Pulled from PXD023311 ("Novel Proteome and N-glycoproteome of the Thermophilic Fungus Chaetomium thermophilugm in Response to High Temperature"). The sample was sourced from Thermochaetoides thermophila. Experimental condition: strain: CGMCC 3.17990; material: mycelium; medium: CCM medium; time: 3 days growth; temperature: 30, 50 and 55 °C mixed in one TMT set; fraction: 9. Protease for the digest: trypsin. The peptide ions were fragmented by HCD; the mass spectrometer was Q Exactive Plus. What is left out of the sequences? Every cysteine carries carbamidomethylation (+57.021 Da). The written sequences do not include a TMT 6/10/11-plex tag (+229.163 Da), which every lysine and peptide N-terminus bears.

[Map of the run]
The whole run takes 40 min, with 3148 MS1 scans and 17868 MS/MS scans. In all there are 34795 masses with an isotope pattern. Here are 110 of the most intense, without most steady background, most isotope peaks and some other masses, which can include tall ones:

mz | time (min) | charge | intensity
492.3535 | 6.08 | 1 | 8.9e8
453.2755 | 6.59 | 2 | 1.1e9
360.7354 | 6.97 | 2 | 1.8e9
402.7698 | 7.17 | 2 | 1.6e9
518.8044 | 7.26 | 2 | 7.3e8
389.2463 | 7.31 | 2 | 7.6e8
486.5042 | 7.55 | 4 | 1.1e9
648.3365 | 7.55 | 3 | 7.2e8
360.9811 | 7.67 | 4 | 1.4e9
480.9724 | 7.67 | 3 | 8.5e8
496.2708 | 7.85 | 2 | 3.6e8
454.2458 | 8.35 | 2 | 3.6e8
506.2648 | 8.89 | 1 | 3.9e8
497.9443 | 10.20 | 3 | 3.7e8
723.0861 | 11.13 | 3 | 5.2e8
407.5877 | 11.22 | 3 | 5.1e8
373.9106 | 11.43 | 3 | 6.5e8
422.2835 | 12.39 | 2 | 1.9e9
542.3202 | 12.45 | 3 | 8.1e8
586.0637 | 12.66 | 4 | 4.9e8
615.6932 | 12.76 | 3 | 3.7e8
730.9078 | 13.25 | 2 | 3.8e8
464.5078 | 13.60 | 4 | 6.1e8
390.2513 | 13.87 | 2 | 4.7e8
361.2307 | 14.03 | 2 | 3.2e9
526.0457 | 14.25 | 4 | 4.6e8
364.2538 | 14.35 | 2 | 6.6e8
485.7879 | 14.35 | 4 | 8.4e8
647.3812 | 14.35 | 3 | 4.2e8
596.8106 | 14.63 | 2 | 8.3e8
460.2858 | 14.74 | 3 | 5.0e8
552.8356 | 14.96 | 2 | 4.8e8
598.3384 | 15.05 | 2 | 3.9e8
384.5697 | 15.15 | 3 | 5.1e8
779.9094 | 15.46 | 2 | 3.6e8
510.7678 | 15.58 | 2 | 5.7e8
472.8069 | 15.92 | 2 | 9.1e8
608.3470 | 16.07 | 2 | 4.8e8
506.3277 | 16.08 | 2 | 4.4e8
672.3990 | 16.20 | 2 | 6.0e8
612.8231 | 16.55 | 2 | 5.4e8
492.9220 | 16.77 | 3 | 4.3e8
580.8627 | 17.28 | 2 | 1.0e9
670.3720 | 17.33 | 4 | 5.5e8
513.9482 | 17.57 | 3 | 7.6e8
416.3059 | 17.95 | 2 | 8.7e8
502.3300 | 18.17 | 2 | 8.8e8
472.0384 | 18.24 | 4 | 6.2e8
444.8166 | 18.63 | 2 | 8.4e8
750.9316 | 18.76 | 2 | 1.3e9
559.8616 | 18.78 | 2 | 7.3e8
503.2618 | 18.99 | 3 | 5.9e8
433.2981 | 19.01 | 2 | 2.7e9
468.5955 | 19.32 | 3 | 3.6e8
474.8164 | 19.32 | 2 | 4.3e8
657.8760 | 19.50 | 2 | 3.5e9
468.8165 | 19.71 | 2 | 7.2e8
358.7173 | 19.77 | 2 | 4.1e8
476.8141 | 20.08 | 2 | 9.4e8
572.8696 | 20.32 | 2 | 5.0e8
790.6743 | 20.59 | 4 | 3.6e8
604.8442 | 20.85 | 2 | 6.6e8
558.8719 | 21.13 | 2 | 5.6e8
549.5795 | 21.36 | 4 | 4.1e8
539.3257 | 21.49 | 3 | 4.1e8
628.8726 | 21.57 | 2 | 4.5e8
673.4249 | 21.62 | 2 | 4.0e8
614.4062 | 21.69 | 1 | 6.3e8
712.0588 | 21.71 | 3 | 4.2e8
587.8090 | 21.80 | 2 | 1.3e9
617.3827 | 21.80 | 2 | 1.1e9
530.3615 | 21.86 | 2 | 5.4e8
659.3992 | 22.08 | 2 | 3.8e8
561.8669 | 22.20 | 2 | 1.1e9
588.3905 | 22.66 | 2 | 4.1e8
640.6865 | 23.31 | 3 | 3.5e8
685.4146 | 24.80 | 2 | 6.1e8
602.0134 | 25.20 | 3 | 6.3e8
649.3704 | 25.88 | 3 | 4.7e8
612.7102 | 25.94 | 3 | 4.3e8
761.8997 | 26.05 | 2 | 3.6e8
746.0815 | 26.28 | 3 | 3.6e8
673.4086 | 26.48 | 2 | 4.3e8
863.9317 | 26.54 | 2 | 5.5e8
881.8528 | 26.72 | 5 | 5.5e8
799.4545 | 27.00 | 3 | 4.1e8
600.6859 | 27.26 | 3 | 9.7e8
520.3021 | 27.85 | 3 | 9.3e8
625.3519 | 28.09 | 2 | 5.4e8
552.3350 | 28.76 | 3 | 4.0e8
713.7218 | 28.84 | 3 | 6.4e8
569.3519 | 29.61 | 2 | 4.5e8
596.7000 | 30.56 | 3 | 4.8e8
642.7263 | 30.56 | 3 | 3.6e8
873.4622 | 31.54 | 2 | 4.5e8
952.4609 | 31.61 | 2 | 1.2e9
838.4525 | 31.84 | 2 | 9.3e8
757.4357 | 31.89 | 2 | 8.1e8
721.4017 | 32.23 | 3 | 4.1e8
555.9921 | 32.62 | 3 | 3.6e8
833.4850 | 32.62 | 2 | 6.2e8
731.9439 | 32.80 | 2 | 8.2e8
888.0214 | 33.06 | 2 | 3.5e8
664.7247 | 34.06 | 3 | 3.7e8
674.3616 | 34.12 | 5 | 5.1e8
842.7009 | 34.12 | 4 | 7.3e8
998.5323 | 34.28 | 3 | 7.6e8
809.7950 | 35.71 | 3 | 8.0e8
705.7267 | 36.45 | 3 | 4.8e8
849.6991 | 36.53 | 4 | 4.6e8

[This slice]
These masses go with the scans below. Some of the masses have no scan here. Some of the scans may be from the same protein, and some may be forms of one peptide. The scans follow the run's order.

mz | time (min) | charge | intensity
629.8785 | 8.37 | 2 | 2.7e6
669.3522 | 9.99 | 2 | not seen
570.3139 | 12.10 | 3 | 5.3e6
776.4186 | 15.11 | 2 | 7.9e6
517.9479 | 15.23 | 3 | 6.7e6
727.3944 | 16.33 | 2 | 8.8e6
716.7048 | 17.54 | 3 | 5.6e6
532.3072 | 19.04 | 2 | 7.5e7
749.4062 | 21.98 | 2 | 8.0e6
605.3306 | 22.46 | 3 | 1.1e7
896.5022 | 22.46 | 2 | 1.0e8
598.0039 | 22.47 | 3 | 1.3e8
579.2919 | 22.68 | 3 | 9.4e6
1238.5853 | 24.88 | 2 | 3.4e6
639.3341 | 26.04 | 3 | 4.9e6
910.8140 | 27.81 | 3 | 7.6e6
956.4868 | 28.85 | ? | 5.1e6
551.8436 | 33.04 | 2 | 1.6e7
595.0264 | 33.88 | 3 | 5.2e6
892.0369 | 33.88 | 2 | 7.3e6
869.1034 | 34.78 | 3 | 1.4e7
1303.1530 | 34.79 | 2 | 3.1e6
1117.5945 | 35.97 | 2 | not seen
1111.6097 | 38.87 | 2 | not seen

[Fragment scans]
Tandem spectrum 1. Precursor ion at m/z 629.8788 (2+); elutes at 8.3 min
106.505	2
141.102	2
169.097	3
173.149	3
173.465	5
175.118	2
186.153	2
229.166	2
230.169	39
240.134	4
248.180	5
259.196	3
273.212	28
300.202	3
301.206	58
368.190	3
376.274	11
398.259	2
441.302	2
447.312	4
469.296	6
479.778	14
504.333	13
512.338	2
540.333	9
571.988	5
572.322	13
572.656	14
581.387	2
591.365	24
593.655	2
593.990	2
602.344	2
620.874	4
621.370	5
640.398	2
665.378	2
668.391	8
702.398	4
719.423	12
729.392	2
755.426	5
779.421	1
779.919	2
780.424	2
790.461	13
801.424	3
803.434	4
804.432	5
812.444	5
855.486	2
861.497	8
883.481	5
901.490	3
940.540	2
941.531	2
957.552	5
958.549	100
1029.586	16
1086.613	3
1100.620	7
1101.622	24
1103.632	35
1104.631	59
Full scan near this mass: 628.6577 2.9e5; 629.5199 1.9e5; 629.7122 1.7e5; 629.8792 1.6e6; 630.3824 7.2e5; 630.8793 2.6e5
Identified fragments: 376.274: y1 +K | 447.312: y2 +A | 504.333: y3 +G | 591.365: y4 +S | 719.423: y5 +Q | 790.461: y6 +A | 861.497: y7 +A | 958.549: y8 +P | 479.778: y8^2 | 301.206: b1 +A | 398.259: b2 +P | 469.296: b3 +A | 540.333: b4 +A | 668.391: b5 +Q | 755.426: b6 +S | 812.444: b7 +G | 883.481: b8 +A | 702.398: y5-NH3 | 940.540: y8-H2O | 941.531: y8-NH3 | 273.212: a1 | 441.302: a3 | 512.338: a4 | 640.398: a5 | 855.486: a8 | 620.874: precursor-H2O^2 | 621.370: precursor-NH3^2 | 141.102: int. PA-CO | 169.097: int. PA | 240.134: int. PAA | 368.190: int. PAAQ | 230.169: whole tag
Top candidate: APAAQSGAK 0.99
Source protein: 40S ribosomal protein S25 (CTHT_0015340, G0S1Y9, Chaetomium thermophilum)

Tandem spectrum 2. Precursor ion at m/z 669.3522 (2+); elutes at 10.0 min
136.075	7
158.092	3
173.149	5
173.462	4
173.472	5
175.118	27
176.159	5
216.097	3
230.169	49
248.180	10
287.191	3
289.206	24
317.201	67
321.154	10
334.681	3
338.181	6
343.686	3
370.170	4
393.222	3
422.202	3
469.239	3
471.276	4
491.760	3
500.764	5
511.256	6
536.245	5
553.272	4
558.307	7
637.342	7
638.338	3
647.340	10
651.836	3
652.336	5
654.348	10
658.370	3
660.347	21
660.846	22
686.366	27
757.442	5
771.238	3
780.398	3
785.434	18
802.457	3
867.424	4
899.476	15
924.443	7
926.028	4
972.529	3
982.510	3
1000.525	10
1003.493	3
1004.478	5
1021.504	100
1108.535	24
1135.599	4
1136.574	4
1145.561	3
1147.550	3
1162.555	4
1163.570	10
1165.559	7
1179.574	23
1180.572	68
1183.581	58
Identified fragments: 175.118: y1 +R | 338.181: y2 +Y | 553.272: y4 +NT | 652.336: y5 +V | 780.398: y6 +Q | 867.424: y7 +S | 924.443: y8 +G | 1021.504: y9 +P | 511.256: y9^2 | 317.201: b1 +S | 471.276: b3 +PG | 558.307: b4 +S | 686.366: b5 +Q | 785.434: b6 +V | 899.476: b7 +N | 1000.525: b8 +T | 158.092: y1-NH3 | 321.154: y2-NH3 | 422.202: y3-NH3 | 536.245: y4-NH3 | 1003.493: y9-H2O | 1004.478: y9-NH3 | 982.510: b8-H2O | 289.206: a1 | 658.370: a5 | 757.442: a6 | 972.529: a8 | 660.347: precursor-H2O^2 | 216.097: int. SQ | 370.170: int. PGSQ | 469.239: int. PGSQV | 136.075: Imm-Y | 230.169: whole tag | 660.846: precursor-H2O^2 M+1
Top candidate: SPGSQVNTYR 0.99
Source protein: ubiquitinyl hydrolase 1 (CTHT_0001060, G0RYY9, Chaetomium thermophilum)

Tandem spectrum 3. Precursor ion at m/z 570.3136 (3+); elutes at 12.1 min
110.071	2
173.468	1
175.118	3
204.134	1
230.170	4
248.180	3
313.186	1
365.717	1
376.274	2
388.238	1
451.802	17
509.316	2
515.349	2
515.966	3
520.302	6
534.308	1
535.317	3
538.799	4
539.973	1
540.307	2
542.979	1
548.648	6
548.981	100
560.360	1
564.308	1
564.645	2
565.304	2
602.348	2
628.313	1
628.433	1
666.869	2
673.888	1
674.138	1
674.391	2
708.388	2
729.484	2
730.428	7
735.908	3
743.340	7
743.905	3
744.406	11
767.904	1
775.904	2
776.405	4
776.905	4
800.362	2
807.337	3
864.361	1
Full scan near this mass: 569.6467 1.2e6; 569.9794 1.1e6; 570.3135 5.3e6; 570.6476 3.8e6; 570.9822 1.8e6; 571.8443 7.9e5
Identified fragments: 175.118: y1 +R | 451.802: y6^2 | 509.316: y7^2 +D | 602.348: y9^2 +GE | 666.869: y10^2 +E | 807.337: b5 | 864.361: b6 +G | 515.349: y2-NH3 | 628.433: y3-NH3 | 729.484: y4-NH3 | 628.313: b4-CH4SO | 743.340: b5-CH4SO | 800.362: b6-CH4SO | 548.981: precursor-CH4SO^3 | 564.308: precursor-H2O^3 | 230.170: whole tag | 564.645: precursor-H2O^3 M+1
Top candidate: M[+15.9949]EGEDGVTLKR 0.99
Source protein: MYND-type domain-containing protein (CTHT_0018760, G0S2W8, Chaetomium thermophilum)

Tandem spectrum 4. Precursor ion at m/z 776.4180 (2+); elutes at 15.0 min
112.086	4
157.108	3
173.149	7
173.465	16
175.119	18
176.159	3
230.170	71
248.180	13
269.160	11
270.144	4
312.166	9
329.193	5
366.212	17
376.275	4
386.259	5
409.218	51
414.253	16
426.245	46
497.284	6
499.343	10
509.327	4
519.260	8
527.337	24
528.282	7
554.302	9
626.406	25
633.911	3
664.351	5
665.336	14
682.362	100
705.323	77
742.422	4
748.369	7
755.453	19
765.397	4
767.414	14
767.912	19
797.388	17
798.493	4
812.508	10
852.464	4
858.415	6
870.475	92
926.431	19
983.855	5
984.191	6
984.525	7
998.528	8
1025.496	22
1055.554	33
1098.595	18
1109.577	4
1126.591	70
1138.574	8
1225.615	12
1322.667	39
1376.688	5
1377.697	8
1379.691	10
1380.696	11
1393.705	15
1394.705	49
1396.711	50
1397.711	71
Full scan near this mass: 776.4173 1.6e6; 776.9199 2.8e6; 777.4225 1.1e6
Identified fragments: 175.119: y1 +R | 329.193: y3 +PG | 426.245: y4 +P | 497.284: y5 +A | 554.302: y6 +G | 682.362: y7 +Q | 797.388: y8 +D | 926.431: y9 +E | 1025.496: y10 +V | 1138.574: y11 +L | 1225.615: y12 +S | 414.253: b2 +PS | 527.337: b3 +L | 626.406: b4 +V | 755.453: b5 +E | 870.475: b6 +D | 998.528: b7 +Q | 1055.554: b8 +G | 1126.591: b9 +A | 157.108: y1-H2O | 312.166: y3-NH3 | 409.218: y4-NH3 | 665.336: y7-NH3 | 509.327: b3-H2O | 852.464: b6-H2O | 386.259: a2 | 499.343: a3 | 1098.595: a9 | 767.414: precursor-H2O^2 | 767.912: precursor-NH3^2 | 112.086: Imm-R-NH3 | 230.170: whole tag
Top candidate: PSLVEDQGAPPGR 0.99
Source protein: Trehalose-6-phosphate synthase (CTHT_0019220, G0S308, Chaetomium thermophilum)

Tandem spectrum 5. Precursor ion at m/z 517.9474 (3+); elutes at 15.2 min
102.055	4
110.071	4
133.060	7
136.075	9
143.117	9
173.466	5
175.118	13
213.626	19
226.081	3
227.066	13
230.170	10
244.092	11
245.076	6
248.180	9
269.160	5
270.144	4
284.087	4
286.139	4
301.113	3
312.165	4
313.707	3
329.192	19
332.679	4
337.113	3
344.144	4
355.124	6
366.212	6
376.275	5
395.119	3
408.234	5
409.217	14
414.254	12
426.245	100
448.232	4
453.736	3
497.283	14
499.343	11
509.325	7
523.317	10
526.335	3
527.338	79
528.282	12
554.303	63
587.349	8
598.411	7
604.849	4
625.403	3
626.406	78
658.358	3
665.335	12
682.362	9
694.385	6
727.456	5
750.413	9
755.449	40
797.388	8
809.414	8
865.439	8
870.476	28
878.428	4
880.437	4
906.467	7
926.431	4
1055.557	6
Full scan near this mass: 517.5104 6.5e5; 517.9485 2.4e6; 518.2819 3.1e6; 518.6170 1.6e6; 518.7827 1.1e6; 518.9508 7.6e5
The same neutral mass as scan 4, in a different charge state and at about the same time. Shared peaks include scan 4's y1, y3, y4, y5, y6, y7, y8 and y9.
Identified fragments: 175.118: y1 +R | 329.192: y3 +PG | 426.245: y4 +P | 213.626: y4^2 | 497.283: y5 +A | 554.303: y6 +G | 682.362: y7 +Q | 797.388: y8 +D | 926.431: y9 +E | 414.254: b2 +PS | 527.338: b3 +L | 626.406: b4 +V | 755.449: b5 +E | 870.476: b6 +D | 1055.557: b8 +QG | 312.165: y3-NH3 | 408.234: y4-H2O | 409.217: y4-NH3 | 665.335: y7-NH3 | 509.325: b3-H2O | 499.343: a3 | 598.411: a4 | 727.456: a5 | 227.066: int. ED-H2O | 244.092: int. DQ | 245.076: int. ED | 301.113: int. DQG | 344.144: int. VED | 102.055: Imm-E | 230.170: whole tag
Top candidate: PSLVEDQGAPPGR 0.99
Source protein: Trehalose-6-phosphate synthase (CTHT_0019220, G0S308, Chaetomium thermophilum)

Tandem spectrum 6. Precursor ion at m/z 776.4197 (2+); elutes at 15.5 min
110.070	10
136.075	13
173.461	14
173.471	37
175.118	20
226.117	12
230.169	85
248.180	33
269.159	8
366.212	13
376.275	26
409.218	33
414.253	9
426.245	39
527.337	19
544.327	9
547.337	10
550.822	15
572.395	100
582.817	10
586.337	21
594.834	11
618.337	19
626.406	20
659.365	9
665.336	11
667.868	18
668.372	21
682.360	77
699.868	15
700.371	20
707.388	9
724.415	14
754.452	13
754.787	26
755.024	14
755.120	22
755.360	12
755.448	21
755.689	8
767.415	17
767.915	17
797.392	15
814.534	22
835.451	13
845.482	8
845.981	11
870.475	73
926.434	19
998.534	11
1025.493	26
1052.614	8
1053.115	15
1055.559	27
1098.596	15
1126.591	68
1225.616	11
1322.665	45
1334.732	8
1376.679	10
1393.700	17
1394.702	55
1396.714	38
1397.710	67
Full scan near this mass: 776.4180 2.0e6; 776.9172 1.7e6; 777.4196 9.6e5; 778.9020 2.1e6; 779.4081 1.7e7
The same precursor as scan 4. Shared peaks include that scan's b9, y1, y4, y7, y8, y9, y10 and y12.
Identified fragments: 175.118: y1 +R | 426.245: y4 +PPG | 682.360: y7 +QGA | 797.392: y8 +D | 926.434: y9 +E | 1025.493: y10 +V | 1225.616: y12 +SL | 414.253: b2 +PS | 527.337: b3 +L | 626.406: b4 +V | 755.448: b5 +E | 870.475: b6 +D | 998.534: b7 +Q | 1055.559: b8 +G | 1126.591: b9 +A | 409.218: y4-NH3 | 665.336: y7-NH3 | 1098.596: a9 | 767.415: precursor-H2O^2 | 226.117: int. GAP | 230.169: whole tag | 767.915: precursor-H2O^2 M+1
Top candidate: PSLVEDQGAPPGR 0.99
Source protein: Trehalose-6-phosphate synthase (CTHT_0019220, G0S308, Chaetomium thermophilum)

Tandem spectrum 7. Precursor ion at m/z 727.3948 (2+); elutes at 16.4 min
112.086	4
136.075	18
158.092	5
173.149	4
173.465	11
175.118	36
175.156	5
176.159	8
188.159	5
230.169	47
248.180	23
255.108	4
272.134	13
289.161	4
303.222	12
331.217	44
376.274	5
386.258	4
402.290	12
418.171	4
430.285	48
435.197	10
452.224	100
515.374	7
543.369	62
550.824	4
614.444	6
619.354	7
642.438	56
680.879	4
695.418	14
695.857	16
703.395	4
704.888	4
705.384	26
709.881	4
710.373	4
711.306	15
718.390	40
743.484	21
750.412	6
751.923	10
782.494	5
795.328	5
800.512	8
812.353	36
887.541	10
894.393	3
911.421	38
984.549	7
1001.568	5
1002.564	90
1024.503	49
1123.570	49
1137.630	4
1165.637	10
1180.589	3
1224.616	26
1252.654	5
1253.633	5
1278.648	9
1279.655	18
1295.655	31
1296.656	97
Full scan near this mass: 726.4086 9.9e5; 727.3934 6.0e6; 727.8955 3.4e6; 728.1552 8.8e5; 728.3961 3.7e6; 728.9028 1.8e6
Identified fragments: 175.118: y1 +R | 289.161: y2 +N | 452.224: y3 +Y | 711.306: y6 +GSD | 812.353: y7 +T | 911.421: y8 +V | 1024.503: y9 +L | 1123.570: y10 +V | 331.217: b1 +T | 430.285: b2 +V | 543.369: b3 +L | 642.438: b4 +V | 743.484: b5 +T | 800.512: b6 +G | 887.541: b7 +S | 1002.564: b8 +D | 1165.637: b9 +Y | 158.092: y1-NH3 | 272.134: y2-NH3 | 435.197: y3-NH3 | 795.328: y7-NH3 | 894.393: y8-NH3 | 782.494: b6-H2O | 984.549: b8-H2O | 303.222: a1 | 402.290: a2 | 515.374: a3 | 614.444: a4 | 1137.630: a9 | 718.390: precursor-H2O^2 | 112.086: Imm-R-NH3 | 136.075: Imm-Y | 230.169: whole tag
Top candidate: TVLVTGSDYNR 0.99
Source protein: Uncharacterized protein (CTHT_0014160, G0S1M7, Chaetomium thermophilum)

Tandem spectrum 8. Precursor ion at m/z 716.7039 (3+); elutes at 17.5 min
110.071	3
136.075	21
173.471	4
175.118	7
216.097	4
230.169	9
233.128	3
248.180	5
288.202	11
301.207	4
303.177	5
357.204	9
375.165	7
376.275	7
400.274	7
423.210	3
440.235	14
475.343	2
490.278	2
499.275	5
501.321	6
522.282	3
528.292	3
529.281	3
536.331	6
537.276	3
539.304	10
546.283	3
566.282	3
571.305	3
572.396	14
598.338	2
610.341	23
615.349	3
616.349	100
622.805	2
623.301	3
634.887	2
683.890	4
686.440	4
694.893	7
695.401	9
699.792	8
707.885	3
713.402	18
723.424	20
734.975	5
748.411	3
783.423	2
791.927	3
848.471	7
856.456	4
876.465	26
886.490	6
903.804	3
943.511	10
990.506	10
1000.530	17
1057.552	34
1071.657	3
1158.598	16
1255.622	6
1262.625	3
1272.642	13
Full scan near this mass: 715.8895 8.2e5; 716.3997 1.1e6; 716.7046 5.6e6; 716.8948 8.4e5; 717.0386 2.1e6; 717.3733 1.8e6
Identified fragments: 175.118: y1 +R | 303.177: y2 +Q | 440.235: y3 +H | 539.304: y4 +V | 610.341: y5 +A | 723.424: y6 +L | 886.490: y7 +Y | 943.511: y8 +G | 1000.530: y9 +G | 1057.552: y10 +G | 529.281: y10^2 | 1158.598: y11 +T | 1272.642: y12 +N | 301.207: b1 +A | 400.274: b2 +V | 501.321: b3 +T | 616.349: b4 +D | 713.402: b5 +P | 876.465: b6 +Y | 990.506: b7 +N | 1262.625: b11 | 423.210: y3-NH3 | 522.282: y4-NH3 | 1255.622: y12-NH3 | 598.338: b4-H2O | 848.471: a6 | 216.097: int. NT | 375.165: int. PYN | 110.071: Imm-H | 136.075: Imm-Y | 230.169: whole tag
Top candidate: AVTDPYNTGGGYLAVHQR 0.99
Source protein: C2H2-type domain-containing protein (CTHT_0031440, G0S4L6, Chaetomium thermophilum)

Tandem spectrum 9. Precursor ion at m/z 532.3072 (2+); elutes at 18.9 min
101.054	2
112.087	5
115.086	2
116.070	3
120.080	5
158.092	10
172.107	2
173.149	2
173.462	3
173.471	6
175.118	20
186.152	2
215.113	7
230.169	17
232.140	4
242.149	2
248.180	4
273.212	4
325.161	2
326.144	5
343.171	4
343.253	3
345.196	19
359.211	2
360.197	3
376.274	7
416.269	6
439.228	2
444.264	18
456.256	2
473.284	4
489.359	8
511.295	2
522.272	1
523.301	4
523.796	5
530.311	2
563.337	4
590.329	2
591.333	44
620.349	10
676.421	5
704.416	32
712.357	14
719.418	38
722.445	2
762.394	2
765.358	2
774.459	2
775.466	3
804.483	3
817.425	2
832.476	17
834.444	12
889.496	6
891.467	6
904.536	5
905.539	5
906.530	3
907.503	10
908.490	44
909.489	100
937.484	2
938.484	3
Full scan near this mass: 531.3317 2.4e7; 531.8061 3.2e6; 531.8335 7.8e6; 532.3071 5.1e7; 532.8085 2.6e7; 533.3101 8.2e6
Identified fragments: 175.118: y1 +R | 232.140: y2 +G | 360.197: y3 +Q | 473.284: y4 +L | 620.349: y5 +F | 719.418: y6 +V | 345.196: b1 +D | 444.264: b2 +V | 591.333: b3 +F | 704.416: b4 +L | 832.476: b5 +Q | 889.496: b6 +G | 158.092: y1-NH3 | 215.113: y2-NH3 | 343.171: y3-NH3 | 456.256: y4-NH3 | 416.269: a2 | 563.337: a3 | 676.421: a4 | 804.483: a5 | 523.301: precursor-H2O^2 | 523.796: precursor-NH3^2 | 242.149: int. LQ | 112.087: Imm-R-NH3 | 120.080: Imm-F | 230.169: whole tag
Top candidate: DVFLQGR 0.99
Source protein: DUF1348-domain-containing protein (CTHT_0014350, G0S1P6, Chaetomium thermophilum)

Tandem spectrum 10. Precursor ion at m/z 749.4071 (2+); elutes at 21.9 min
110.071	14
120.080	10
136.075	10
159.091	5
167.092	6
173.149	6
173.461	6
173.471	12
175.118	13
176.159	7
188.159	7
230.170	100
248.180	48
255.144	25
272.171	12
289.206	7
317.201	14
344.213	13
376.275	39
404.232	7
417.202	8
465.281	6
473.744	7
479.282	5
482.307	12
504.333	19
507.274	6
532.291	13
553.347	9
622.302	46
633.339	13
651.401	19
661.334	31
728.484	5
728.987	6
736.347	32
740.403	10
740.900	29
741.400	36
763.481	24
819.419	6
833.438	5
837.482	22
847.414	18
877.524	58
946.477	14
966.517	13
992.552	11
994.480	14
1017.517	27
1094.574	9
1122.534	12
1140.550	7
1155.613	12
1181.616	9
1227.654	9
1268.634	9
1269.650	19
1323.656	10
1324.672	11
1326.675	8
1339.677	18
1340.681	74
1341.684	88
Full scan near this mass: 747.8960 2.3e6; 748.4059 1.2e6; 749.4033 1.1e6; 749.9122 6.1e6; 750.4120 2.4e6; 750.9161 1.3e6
Identified fragments: 376.275: y1 +K | 504.333: y2 +Q | 651.401: y3 +F | 837.482: y4 +W | 966.517: y5 +E | 1094.574: y6 +Q | 1181.616: y7 +S | 317.201: b1 +S | 404.232: b2 +S | 532.291: b3 +Q | 661.334: b4 +E | 847.414: b5 +W | 994.480: b6 +F | 1122.534: b7 +Q | 289.206: a1 | 633.339: a4 | 819.419: a5 | 740.403: precursor-H2O^2 | 740.900: precursor-NH3^2 | 120.080: Imm-F | 159.091: Imm-W | 230.170: whole tag | 741.400: precursor-NH3^2 M+1
Top candidate: SSQEWFQK 0.99
Source protein: MYND-type domain-containing protein (CTHT_0018760, G0S2W8, Chaetomium thermophilum)

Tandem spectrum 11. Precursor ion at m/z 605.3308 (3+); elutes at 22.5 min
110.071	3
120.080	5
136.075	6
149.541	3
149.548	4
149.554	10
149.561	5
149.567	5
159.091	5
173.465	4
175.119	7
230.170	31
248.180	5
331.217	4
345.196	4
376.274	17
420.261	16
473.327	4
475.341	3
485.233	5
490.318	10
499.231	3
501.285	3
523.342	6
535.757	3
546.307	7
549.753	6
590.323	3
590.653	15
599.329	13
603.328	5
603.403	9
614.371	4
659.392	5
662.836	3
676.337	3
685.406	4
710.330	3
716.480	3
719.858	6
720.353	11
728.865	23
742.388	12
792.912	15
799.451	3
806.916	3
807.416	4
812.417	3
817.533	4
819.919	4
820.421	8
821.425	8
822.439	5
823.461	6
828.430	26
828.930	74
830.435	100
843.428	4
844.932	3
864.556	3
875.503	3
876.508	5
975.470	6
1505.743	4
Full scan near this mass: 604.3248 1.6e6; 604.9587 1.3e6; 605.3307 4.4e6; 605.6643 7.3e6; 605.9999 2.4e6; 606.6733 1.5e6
Identified fragments: 376.274: y1 +K | 490.318: y2 +N | 603.403: y3 +I | 716.480: y4 +I | 817.533: y5 +T | 742.388: y10^2 | 331.217: b1 +T | 546.307: b3 +SQ | 599.329: precursor-H2O^3 | 159.091: Imm-W | 230.170: whole tag
Top candidate: TSQWNETIINK + a sodium ion in place of a proton (+21.982 Da) (site open) 0.75
Source protein: Putative dynein light chain protein (CTHT_0045940, G0S9H8, Chaetomium thermophilum), if the peptide is right

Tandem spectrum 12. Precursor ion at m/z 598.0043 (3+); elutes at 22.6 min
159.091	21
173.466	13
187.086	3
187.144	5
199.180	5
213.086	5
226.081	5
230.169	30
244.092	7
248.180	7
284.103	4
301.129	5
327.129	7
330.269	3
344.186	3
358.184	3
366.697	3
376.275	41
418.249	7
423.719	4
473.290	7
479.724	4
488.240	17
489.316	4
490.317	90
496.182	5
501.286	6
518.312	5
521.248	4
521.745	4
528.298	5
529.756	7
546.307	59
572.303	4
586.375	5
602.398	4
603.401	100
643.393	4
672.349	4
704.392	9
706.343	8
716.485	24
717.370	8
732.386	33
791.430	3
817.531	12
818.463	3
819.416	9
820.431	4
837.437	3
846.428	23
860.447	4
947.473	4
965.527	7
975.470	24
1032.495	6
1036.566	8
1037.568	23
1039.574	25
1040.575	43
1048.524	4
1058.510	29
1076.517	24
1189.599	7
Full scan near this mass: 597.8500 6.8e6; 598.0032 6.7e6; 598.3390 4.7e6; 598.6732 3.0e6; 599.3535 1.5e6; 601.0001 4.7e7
Identified fragments: 376.275: y1 +K | 490.317: y2 +N | 603.401: y3 +I | 716.485: y4 +I | 817.531: y5 +T | 418.249: b2 +TS | 546.307: b3 +Q | 732.386: b4 +W | 846.428: b5 +N | 975.470: b6 +E | 1076.517: b7 +T | 1189.599: b8 +I | 473.290: y2-NH3 | 586.375: y3-NH3 | 528.298: b3-H2O | 1058.510: b7-H2O | 518.312: a3 | 704.392: a4 | 947.473: a6 | 1048.524: a7 | 226.081: int. NE-H2O | 244.092: int. NE | 301.129: int. WN | 159.091: Imm-W | 230.169: whole tag
Top candidate: TSQWNETIINK 0.99
Source protein: Putative dynein light chain protein (CTHT_0045940, G0S9H8, Chaetomium thermophilum)

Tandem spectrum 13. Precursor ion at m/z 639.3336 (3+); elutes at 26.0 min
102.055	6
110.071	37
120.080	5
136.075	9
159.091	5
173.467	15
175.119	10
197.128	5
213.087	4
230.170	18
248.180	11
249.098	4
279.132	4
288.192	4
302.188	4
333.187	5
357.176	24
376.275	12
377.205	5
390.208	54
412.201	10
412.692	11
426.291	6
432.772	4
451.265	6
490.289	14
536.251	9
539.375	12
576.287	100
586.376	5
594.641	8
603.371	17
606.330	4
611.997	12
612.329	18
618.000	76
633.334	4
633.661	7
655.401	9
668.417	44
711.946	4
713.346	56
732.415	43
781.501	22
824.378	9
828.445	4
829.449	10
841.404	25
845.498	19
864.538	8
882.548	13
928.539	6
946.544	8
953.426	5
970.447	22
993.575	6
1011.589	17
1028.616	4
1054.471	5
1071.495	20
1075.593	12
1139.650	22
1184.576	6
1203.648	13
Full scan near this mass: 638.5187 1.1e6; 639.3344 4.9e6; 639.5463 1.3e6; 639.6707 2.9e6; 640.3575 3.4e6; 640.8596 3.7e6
Identified fragments: 175.119: y1 +R | 333.187: y3 +TG | 390.208: y4 +G | 576.287: y5 +W | 713.346: y6 +H | 357.176: y6^2 | 841.404: y7 +Q | 970.447: y8 +E | 1071.495: y9 +T | 536.251: y9^2 | 1184.576: y10 +L | 377.205: b1 +M[+15.9949] | 490.289: b2 +L | 603.371: b3 +L | 732.415: b4 +E | 845.498: b5 +L | 946.544: b6 +T | 1075.593: b7 +E | 1203.648: b8 +Q | 824.378: y7-NH3 | 412.201: y7-H2O^2 | 412.692: y7-NH3^2 | 953.426: y8-NH3 | 1054.471: y9-NH3 | 426.291: b2-CH4SO | 539.375: b3-CH4SO | 668.417: b4-CH4SO | 781.501: b5-CH4SO | 882.548: b6-CH4SO | 928.539: b6-H2O | 1011.589: b7-CH4SO | 1139.650: b8-CH4SO | 618.000: precursor-CH4SO^3 | 633.334: precursor-H2O^3 | 633.661: precursor-NH3^3 | 102.055: Imm-E | 110.071: Imm-H | 159.091: Imm-W | 230.170: whole tag
Top candidate: M[+15.9949]LLELTEQHWGTGR 0.99
Source protein: MYND-type domain-containing protein (CTHT_0018760, G0S2W8, Chaetomium thermophilum)

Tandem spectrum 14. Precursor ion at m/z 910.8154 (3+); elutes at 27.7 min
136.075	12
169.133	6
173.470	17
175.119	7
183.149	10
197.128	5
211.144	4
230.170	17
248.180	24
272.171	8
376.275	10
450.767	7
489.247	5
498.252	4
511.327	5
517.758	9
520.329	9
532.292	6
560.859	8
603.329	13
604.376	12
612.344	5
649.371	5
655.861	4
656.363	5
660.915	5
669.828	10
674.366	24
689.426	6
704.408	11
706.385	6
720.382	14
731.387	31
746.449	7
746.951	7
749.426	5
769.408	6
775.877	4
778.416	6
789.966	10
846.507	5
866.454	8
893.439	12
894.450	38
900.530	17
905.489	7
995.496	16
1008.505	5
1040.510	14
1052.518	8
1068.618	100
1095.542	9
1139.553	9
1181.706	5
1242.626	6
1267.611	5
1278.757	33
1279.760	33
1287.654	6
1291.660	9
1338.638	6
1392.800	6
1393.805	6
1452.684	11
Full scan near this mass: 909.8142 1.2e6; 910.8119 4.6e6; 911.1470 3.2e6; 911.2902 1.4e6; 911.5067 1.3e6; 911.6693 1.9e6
Identified fragments: 175.119: y1 +R | 272.171: y2 +P | 704.408: y6 | 900.530: y8 +PV | 450.767: y8^2 | 1068.618: y10 +PA | 1181.706: y11 +L | 1278.757: y12 +P | 1392.800: y13 +N | 532.292: b3 +SSQ | 603.329: b4 +A | 674.366: b5 +A | 731.387: b6 +G | 894.450: b7 +Y | 995.496: b8 +T | 1052.518: b9 +G | 1139.553: b10 +S | 1267.611: b11 +Q | 1338.638: b12 +A | 1452.684: b13 +N | 866.454: a7 | 169.133: int. PV-CO | 183.149: int. PL-CO | 197.128: int. PV | 211.144: int. PL | 136.075: Imm-Y | 230.170: whole tag | 1279.760: y12 M+1 | 1393.805: y13 M+1
Top candidate: SSQAAGYTGSQANPLPAPVFATIPR 0.99
Source protein: Putative phosphoinositide binding protein (CTHT_0036770, G0S7L6, Chaetomium thermophilum)

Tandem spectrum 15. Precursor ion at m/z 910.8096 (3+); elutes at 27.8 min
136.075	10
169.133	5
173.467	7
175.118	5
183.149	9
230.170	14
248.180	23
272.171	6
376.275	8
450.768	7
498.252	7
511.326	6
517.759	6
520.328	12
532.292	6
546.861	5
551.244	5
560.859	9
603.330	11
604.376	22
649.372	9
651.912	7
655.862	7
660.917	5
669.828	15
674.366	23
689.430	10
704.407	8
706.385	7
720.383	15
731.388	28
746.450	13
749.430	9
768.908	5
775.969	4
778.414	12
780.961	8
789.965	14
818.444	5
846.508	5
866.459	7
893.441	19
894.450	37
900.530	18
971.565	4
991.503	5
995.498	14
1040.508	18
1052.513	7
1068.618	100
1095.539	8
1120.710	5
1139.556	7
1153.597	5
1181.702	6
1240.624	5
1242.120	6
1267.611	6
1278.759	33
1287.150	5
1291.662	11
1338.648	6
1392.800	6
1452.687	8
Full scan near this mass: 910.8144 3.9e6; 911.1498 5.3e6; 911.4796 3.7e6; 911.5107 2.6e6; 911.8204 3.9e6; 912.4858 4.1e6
The same precursor as scan 14 and at about the same time. Shared peaks include scan 14's y2, y6, y8, y8^2, y10, y11, y12 and y13.
Identified fragments: 175.118: y1 +R | 272.171: y2 +P | 704.407: y6 | 900.530: y8 +PV | 450.768: y8^2 | 971.565: y9 +A | 1068.618: y10 +P | 1181.702: y11 +L | 1278.759: y12 +P | 1392.800: y13 +N | 532.292: b3 +SSQ | 603.330: b4 +A | 674.366: b5 +A | 731.388: b6 +G | 894.450: b7 +Y | 995.498: b8 +T | 1052.513: b9 +G | 1139.556: b10 +S | 1267.611: b11 +Q | 1338.648: b12 +A | 1452.687: b13 +N | 866.459: a7 | 136.075: Imm-Y | 230.170: whole tag
Top candidate: SSQAAGYTGSQANPLPAPVFATIPR 0.90
Source protein: Putative phosphoinositide binding protein (CTHT_0036770, G0S7L6, Chaetomium thermophilum)

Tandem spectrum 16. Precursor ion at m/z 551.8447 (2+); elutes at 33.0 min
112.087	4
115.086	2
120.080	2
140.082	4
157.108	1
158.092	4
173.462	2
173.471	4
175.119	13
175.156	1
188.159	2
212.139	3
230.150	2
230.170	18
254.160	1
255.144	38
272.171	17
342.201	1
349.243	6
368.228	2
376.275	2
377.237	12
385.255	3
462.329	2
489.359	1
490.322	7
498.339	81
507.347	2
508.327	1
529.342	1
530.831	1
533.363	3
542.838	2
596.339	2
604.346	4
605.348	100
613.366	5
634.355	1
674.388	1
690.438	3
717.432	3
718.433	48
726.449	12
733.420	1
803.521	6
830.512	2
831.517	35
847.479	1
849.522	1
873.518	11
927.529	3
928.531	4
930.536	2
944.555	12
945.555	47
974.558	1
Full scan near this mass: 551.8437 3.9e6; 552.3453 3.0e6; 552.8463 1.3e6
Identified fragments: 175.119: y1 +R | 272.171: y2 +P | 385.255: y3 +L | 498.339: y4 +L | 613.366: y5 +D | 726.449: y6 +L | 377.237: b1 +F | 490.322: b2 +L | 605.348: b3 +D | 718.433: b4 +L | 831.517: b5 +L | 157.108: y1-H2O | 158.092: y1-NH3 | 254.160: y2-H2O | 255.144: y2-NH3 | 368.228: y3-NH3 | 596.339: y5-NH3 | 349.243: a1 | 462.329: a2 | 690.438: a4 | 803.521: a5 | 542.838: precursor-H2O^2 | 342.201: int. LDL | 112.087: Imm-R-NH3 | 120.080: Imm-F | 230.170: whole tag
Top candidate: FLDLLPR 0.99
Source protein: JmjC domain-containing protein (CTHT_0044410, G0S937, Chaetomium thermophilum)

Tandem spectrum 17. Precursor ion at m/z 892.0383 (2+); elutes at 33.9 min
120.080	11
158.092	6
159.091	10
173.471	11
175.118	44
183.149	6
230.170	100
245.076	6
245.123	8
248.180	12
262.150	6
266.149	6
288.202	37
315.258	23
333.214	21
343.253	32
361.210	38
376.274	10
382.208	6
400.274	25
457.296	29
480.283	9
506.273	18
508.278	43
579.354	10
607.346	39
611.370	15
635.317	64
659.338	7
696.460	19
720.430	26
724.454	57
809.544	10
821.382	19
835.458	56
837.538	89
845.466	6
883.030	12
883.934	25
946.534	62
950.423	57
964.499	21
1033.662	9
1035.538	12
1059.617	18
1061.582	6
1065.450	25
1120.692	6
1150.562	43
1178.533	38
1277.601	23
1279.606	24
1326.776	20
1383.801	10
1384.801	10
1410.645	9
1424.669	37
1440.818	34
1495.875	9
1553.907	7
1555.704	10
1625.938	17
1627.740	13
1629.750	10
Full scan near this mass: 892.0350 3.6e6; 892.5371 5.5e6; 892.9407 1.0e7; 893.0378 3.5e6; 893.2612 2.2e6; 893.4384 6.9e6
Identified fragments: 175.118: y1 +R | 288.202: y2 +I | 946.534: y8 | 1059.617: y9 +I | 1326.776: y12 +PGL | 1383.801: y13 +G | 1440.818: y14 +G | 343.253: b1 +L | 400.274: b2 +G | 457.296: b3 +G | 611.370: b5 +PG | 724.454: b6 +L | 837.538: b7 +I | 1033.662: b9 +PV | 1120.692: b10 +S | 1495.875: b13 +FVE | 158.092: y1-NH3 | 315.258: a1 | 696.460: a6 | 809.544: a7 | 883.030: precursor-H2O^2 | 659.338: int. PVSFVE | 120.080: Imm-F | 230.170: whole tag | 1384.801: y13 M+1
Top candidate: LGGPGLIPVSFVEIR 0.99
Source protein: Putative phosphoinositide binding protein (CTHT_0036770, G0S7L6, Chaetomium thermophilum)

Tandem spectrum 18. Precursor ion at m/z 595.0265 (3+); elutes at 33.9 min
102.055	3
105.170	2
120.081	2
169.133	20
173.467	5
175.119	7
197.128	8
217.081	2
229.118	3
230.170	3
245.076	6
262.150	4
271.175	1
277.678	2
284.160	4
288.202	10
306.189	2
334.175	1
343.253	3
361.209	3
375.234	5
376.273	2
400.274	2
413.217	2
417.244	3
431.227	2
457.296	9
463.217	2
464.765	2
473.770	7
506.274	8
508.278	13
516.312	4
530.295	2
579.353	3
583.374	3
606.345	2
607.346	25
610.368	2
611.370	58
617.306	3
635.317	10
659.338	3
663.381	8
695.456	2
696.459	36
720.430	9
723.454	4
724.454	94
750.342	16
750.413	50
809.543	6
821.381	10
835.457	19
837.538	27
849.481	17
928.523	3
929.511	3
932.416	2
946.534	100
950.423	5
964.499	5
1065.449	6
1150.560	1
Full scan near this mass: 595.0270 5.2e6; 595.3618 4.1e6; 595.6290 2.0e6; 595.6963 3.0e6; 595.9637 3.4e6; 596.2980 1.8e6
Same neutral mass as scan 17, at another charge and at about the same time. The peaks in common include that scan's b2, b3, b5, b6, b7, y1, y2 and y8.
Identified fragments: 175.119: y1 +R | 288.202: y2 +I | 417.244: y3 +E | 516.312: y4 +V | 663.381: y5 +F | 750.413: y6 +S | 849.481: y7 +V | 946.534: y8 +P | 473.770: y8^2 | 343.253: b1 +L | 400.274: b2 +G | 457.296: b3 +G | 611.370: b5 +PG | 724.454: b6 +L | 837.538: b7 +I | 271.175: y2-NH3 | 928.523: y8-H2O | 929.511: y8-NH3 | 464.765: y8-H2O^2 | 583.374: a5 | 696.459: a6 | 809.543: a7 | 169.133: int. PV-CO | 197.128: int. PV | 229.118: int. VE | 284.160: int. PVS | 334.175: int. VSF | 431.227: int. PVSF | 463.217: int. SFVE | 530.295: int. PVSFV | 659.338: int. PVSFVE | 102.055: Imm-E | 120.081: Imm-F | 230.170: whole tag
Top candidate: LGGPGLIPVSFVEIR 0.99
Source protein: Putative phosphoinositide binding protein (CTHT_0036770, G0S7L6, Chaetomium thermophilum)
Likely co-fragmented peptide: MFVLDEADEMLSR (3+), giving 262.150: y2 | 375.234: y3 | 506.274: y4 | 508.278: b2 | 607.346: b3 | 635.317: y5 | 720.430: b4 | 750.342: y6 | 821.381: y7 | 835.457: b5 | 950.423: y8 | 964.499: b6 | 1065.449: y9 | 1150.560: b8

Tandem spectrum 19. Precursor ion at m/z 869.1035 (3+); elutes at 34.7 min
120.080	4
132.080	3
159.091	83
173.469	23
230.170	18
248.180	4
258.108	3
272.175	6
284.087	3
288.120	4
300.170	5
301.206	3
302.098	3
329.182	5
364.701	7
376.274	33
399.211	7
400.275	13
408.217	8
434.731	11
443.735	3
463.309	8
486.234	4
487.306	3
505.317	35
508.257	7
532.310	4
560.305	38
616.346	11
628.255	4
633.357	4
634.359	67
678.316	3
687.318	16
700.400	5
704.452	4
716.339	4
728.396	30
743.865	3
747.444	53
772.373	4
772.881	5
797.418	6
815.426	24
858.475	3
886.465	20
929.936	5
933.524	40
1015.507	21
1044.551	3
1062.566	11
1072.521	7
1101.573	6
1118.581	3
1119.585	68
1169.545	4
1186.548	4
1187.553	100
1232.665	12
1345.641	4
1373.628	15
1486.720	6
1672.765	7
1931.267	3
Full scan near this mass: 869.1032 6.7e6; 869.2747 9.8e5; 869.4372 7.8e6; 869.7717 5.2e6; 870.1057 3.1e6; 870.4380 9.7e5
Identified fragments: 376.274: y1 +K | 505.317: y2 +E | 634.359: y3 +E | 747.444: y4 +L | 933.524: y5 +W | 1062.566: y6 +E | 1119.585: y7 +G | 1232.665: y8 +L | 301.206: b1 +A | 400.275: b2 +V | 560.305: b3 +C | 728.396: b5 +PA | 815.426: b6 +S | 886.465: b7 +A | 1015.507: b8 +E | 1072.521: b9 +G | 1187.553: b10 +D | 1373.628: b11 +W | 1486.720: b12 +L | 1672.765: b14 +GE | 487.306: y2-H2O | 616.346: y3-H2O | 1044.551: y6-H2O | 1101.573: y7-H2O | 797.418: b6-H2O | 1169.545: b10-H2O | 532.310: a3 | 700.400: a5 | 1345.641: a11 | 258.108: int. AEG | 272.175: int. WL-CO | 284.087: int. EGD-H2O | 288.120: int. SAE | 300.170: int. WL | 302.098: int. EGD | 486.234: int. WLGE | 159.091: Imm-W | 230.170: whole tag
Top candidate: AVCPASAEGDWLGEWLEEK 0.99
Source protein: Kynurenine formamidase (CTHT_0015770, G0S228, Chaetomium thermophilum)

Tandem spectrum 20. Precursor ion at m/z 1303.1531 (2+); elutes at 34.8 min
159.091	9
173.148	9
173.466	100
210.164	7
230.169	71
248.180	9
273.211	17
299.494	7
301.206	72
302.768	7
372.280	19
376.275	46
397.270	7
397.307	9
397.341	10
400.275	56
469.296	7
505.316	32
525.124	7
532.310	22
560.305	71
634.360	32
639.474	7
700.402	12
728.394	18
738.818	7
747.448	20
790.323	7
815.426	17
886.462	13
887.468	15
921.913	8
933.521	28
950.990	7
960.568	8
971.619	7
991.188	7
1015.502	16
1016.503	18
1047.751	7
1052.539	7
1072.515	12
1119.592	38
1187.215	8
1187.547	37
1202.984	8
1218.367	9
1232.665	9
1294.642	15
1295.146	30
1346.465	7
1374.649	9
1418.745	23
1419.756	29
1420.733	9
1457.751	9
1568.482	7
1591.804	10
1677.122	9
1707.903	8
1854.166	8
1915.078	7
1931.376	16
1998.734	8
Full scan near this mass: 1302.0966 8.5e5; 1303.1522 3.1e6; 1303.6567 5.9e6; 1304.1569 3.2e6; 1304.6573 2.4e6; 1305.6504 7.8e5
Same neutral mass as scan 19, in a different charge state and at about the same time. Recurring here: scan 19's b10, y1, y2, y3, y4, y5, y7 and y8.
Identified fragments: 376.275: y1 +K | 505.316: y2 +E | 634.360: y3 +E | 747.448: y4 +L | 933.521: y5 +W | 1119.592: y7 +GE | 1232.665: y8 +L | 1418.745: y9 +W | 301.206: b1 +A | 400.275: b2 +V | 560.305: b3 +C | 728.394: b5 +PA | 815.426: b6 +S | 886.462: b7 +A | 1015.502: b8 +E | 1187.547: b10 +GD | 273.211: a1 | 372.280: a2 | 532.310: a3 | 700.402: a5 | 1294.642: precursor-NH3^2 | 159.091: Imm-W | 230.169: whole tag | 1016.503: b8 M+1 | 1295.146: precursor-NH3^2 M+1 | 1419.756: y9 M+1
Top candidate: AVCPASAEGDWLGEWLEEK 0.99
Source protein: Kynurenine formamidase (CTHT_0015770, G0S228, Chaetomium thermophilum)

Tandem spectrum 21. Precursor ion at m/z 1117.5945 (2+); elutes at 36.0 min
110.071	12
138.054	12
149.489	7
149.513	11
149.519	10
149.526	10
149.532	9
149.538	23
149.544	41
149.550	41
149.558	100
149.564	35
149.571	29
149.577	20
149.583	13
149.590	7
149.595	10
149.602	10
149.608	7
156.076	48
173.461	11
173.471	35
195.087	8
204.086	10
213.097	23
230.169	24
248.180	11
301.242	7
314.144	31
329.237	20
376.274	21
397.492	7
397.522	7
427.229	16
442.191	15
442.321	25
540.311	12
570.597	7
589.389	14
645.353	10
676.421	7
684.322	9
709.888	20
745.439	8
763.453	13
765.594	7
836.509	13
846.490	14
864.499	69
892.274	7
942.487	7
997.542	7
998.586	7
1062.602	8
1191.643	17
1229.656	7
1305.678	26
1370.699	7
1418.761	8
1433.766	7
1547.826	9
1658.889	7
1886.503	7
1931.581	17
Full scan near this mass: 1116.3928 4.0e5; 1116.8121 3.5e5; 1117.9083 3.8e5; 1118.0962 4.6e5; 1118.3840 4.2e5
Identified fragments: 156.076: y1 +H | 213.097: y2 +G | 314.144: y3 +T | 427.229: y4 +L | 540.311: y5 +I | 1370.699: y12 | 329.237: b1 +V | 442.321: b2 +I | 589.389: b3 +F | 676.421: b4 +S | 763.453: b5 +S | 864.499: b6 +T | 1062.602: b8 +PT | 1191.643: b9 +E | 1305.678: b10 +N | 1418.761: b11 +I | 195.087: y2-H2O | 745.439: b5-H2O | 846.490: b6-H2O | 301.242: a1 | 836.509: a6 | 442.191: int. PTEN | 684.322: int. PTENIE | 110.071: Imm-H | 230.169: whole tag
Top candidate: VIFSSTPTENIEFILTGH 0.99
Source protein: Kynurenine formamidase (CTHT_0015770, G0S228, Chaetomium thermophilum)

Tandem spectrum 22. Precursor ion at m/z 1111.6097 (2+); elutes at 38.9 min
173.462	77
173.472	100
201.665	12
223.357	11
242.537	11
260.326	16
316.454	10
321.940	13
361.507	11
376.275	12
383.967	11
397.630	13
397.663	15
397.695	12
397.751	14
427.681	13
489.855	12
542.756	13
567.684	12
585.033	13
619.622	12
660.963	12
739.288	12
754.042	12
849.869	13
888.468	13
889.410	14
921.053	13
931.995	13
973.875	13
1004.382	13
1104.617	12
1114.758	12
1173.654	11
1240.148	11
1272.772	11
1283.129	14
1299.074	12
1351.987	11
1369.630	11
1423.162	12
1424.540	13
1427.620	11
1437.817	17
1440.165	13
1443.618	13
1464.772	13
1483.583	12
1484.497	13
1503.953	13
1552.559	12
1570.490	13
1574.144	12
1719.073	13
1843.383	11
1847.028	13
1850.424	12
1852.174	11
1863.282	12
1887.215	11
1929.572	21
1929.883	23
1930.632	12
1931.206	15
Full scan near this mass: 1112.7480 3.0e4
Identified fragments: no ion series assigned
Top candidate: unknown

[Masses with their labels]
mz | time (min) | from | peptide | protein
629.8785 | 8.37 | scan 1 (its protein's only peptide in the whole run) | APAAQSGAK | 40S ribosomal protein S25 (G0S1Y9) (rests on one peptide)
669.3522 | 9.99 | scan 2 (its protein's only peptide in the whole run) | SPGSQVNTYR | ubiquitinyl hydrolase 1 (G0RYY9) (rests on one peptide)
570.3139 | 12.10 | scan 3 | M[+15.9949]EGEDGVTLKR | MYND-type domain-containing protein (G0S2W8)
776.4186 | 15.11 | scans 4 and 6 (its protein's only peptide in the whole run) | PSLVEDQGAPPGR | Trehalose-6-phosphate synthase (G0S308) (rests on one peptide)
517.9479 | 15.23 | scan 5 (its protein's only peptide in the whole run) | PSLVEDQGAPPGR | Trehalose-6-phosphate synthase (G0S308) (rests on one peptide)
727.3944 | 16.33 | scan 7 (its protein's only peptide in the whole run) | TVLVTGSDYNR | Uncharacterized protein (G0S1M7) (rests on one peptide)
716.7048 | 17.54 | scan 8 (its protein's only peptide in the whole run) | AVTDPYNTGGGYLAVHQR | C2H2-type domain-containing protein (G0S4L6) (rests on one peptide)
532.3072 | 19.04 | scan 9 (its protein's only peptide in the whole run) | DVFLQGR | DUF1348-domain-containing protein (G0S1P6) (rests on one peptide)
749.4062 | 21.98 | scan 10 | SSQEWFQK | MYND-type domain-containing protein (G0S2W8)
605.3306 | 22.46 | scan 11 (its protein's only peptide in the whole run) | TSQWNETIINK with a sodium ion in place of a proton (+21.982 Da) (unlocalised) (uncertain) | Putative dynein light chain protein (G0S9H8), if the peptide is right (rests on one peptide)
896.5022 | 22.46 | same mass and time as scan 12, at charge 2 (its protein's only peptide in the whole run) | TSQWNETIINK | Putative dynein light chain protein (G0S9H8) (rests on one peptide)
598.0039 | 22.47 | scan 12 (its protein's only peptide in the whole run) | TSQWNETIINK | Putative dynein light chain protein (G0S9H8) (rests on one peptide)
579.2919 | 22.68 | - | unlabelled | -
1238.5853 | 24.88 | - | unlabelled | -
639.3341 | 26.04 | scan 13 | M[+15.9949]LLELTEQHWGTGR | MYND-type domain-containing protein (G0S2W8)
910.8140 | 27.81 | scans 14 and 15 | SSQAAGYTGSQANPLPAPVFATIPR | Putative phosphoinositide binding protein (G0S7L6)
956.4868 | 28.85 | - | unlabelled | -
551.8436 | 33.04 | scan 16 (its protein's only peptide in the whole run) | FLDLLPR | JmjC domain-containing protein (G0S937) (rests on one peptide)
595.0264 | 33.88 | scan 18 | LGGPGLIPVSFVEIR | Putative phosphoinositide binding protein (G0S7L6)
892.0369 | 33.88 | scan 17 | LGGPGLIPVSFVEIR | Putative phosphoinositide binding protein (G0S7L6)
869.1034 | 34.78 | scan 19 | AVCPASAEGDWLGEWLEEK | Kynurenine formamidase (G0S228)
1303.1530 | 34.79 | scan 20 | AVCPASAEGDWLGEWLEEK | Kynurenine formamidase (G0S228)
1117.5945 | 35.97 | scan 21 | VIFSSTPTENIEFILTGH | Kynurenine formamidase (G0S228)
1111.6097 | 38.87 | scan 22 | unlabelled | -

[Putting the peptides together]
- Scans 3, 10 and 13: 3 peptides of MYND-type domain-containing protein (CTHT_0018760, G0S2W8, Chaetomium thermophilum). These scans cover residues 161-168, 202-215 and 1239-1249 of its 1298 residues.
- Scans 14, 15, 17 and 18: 2 peptides of Putative phosphoinositide binding protein (CTHT_0036770, G0S7L6, Chaetomium thermophilum). These scans cover residues 186-200 and 293-317 of its 587 residues.
- Scans 19, 20 and 21: 2 peptides of Kynurenine formamidase (CTHT_0015770, G0S228, Chaetomium thermophilum). These scans cover residues 187-204 and 281-299 of its 370 residues.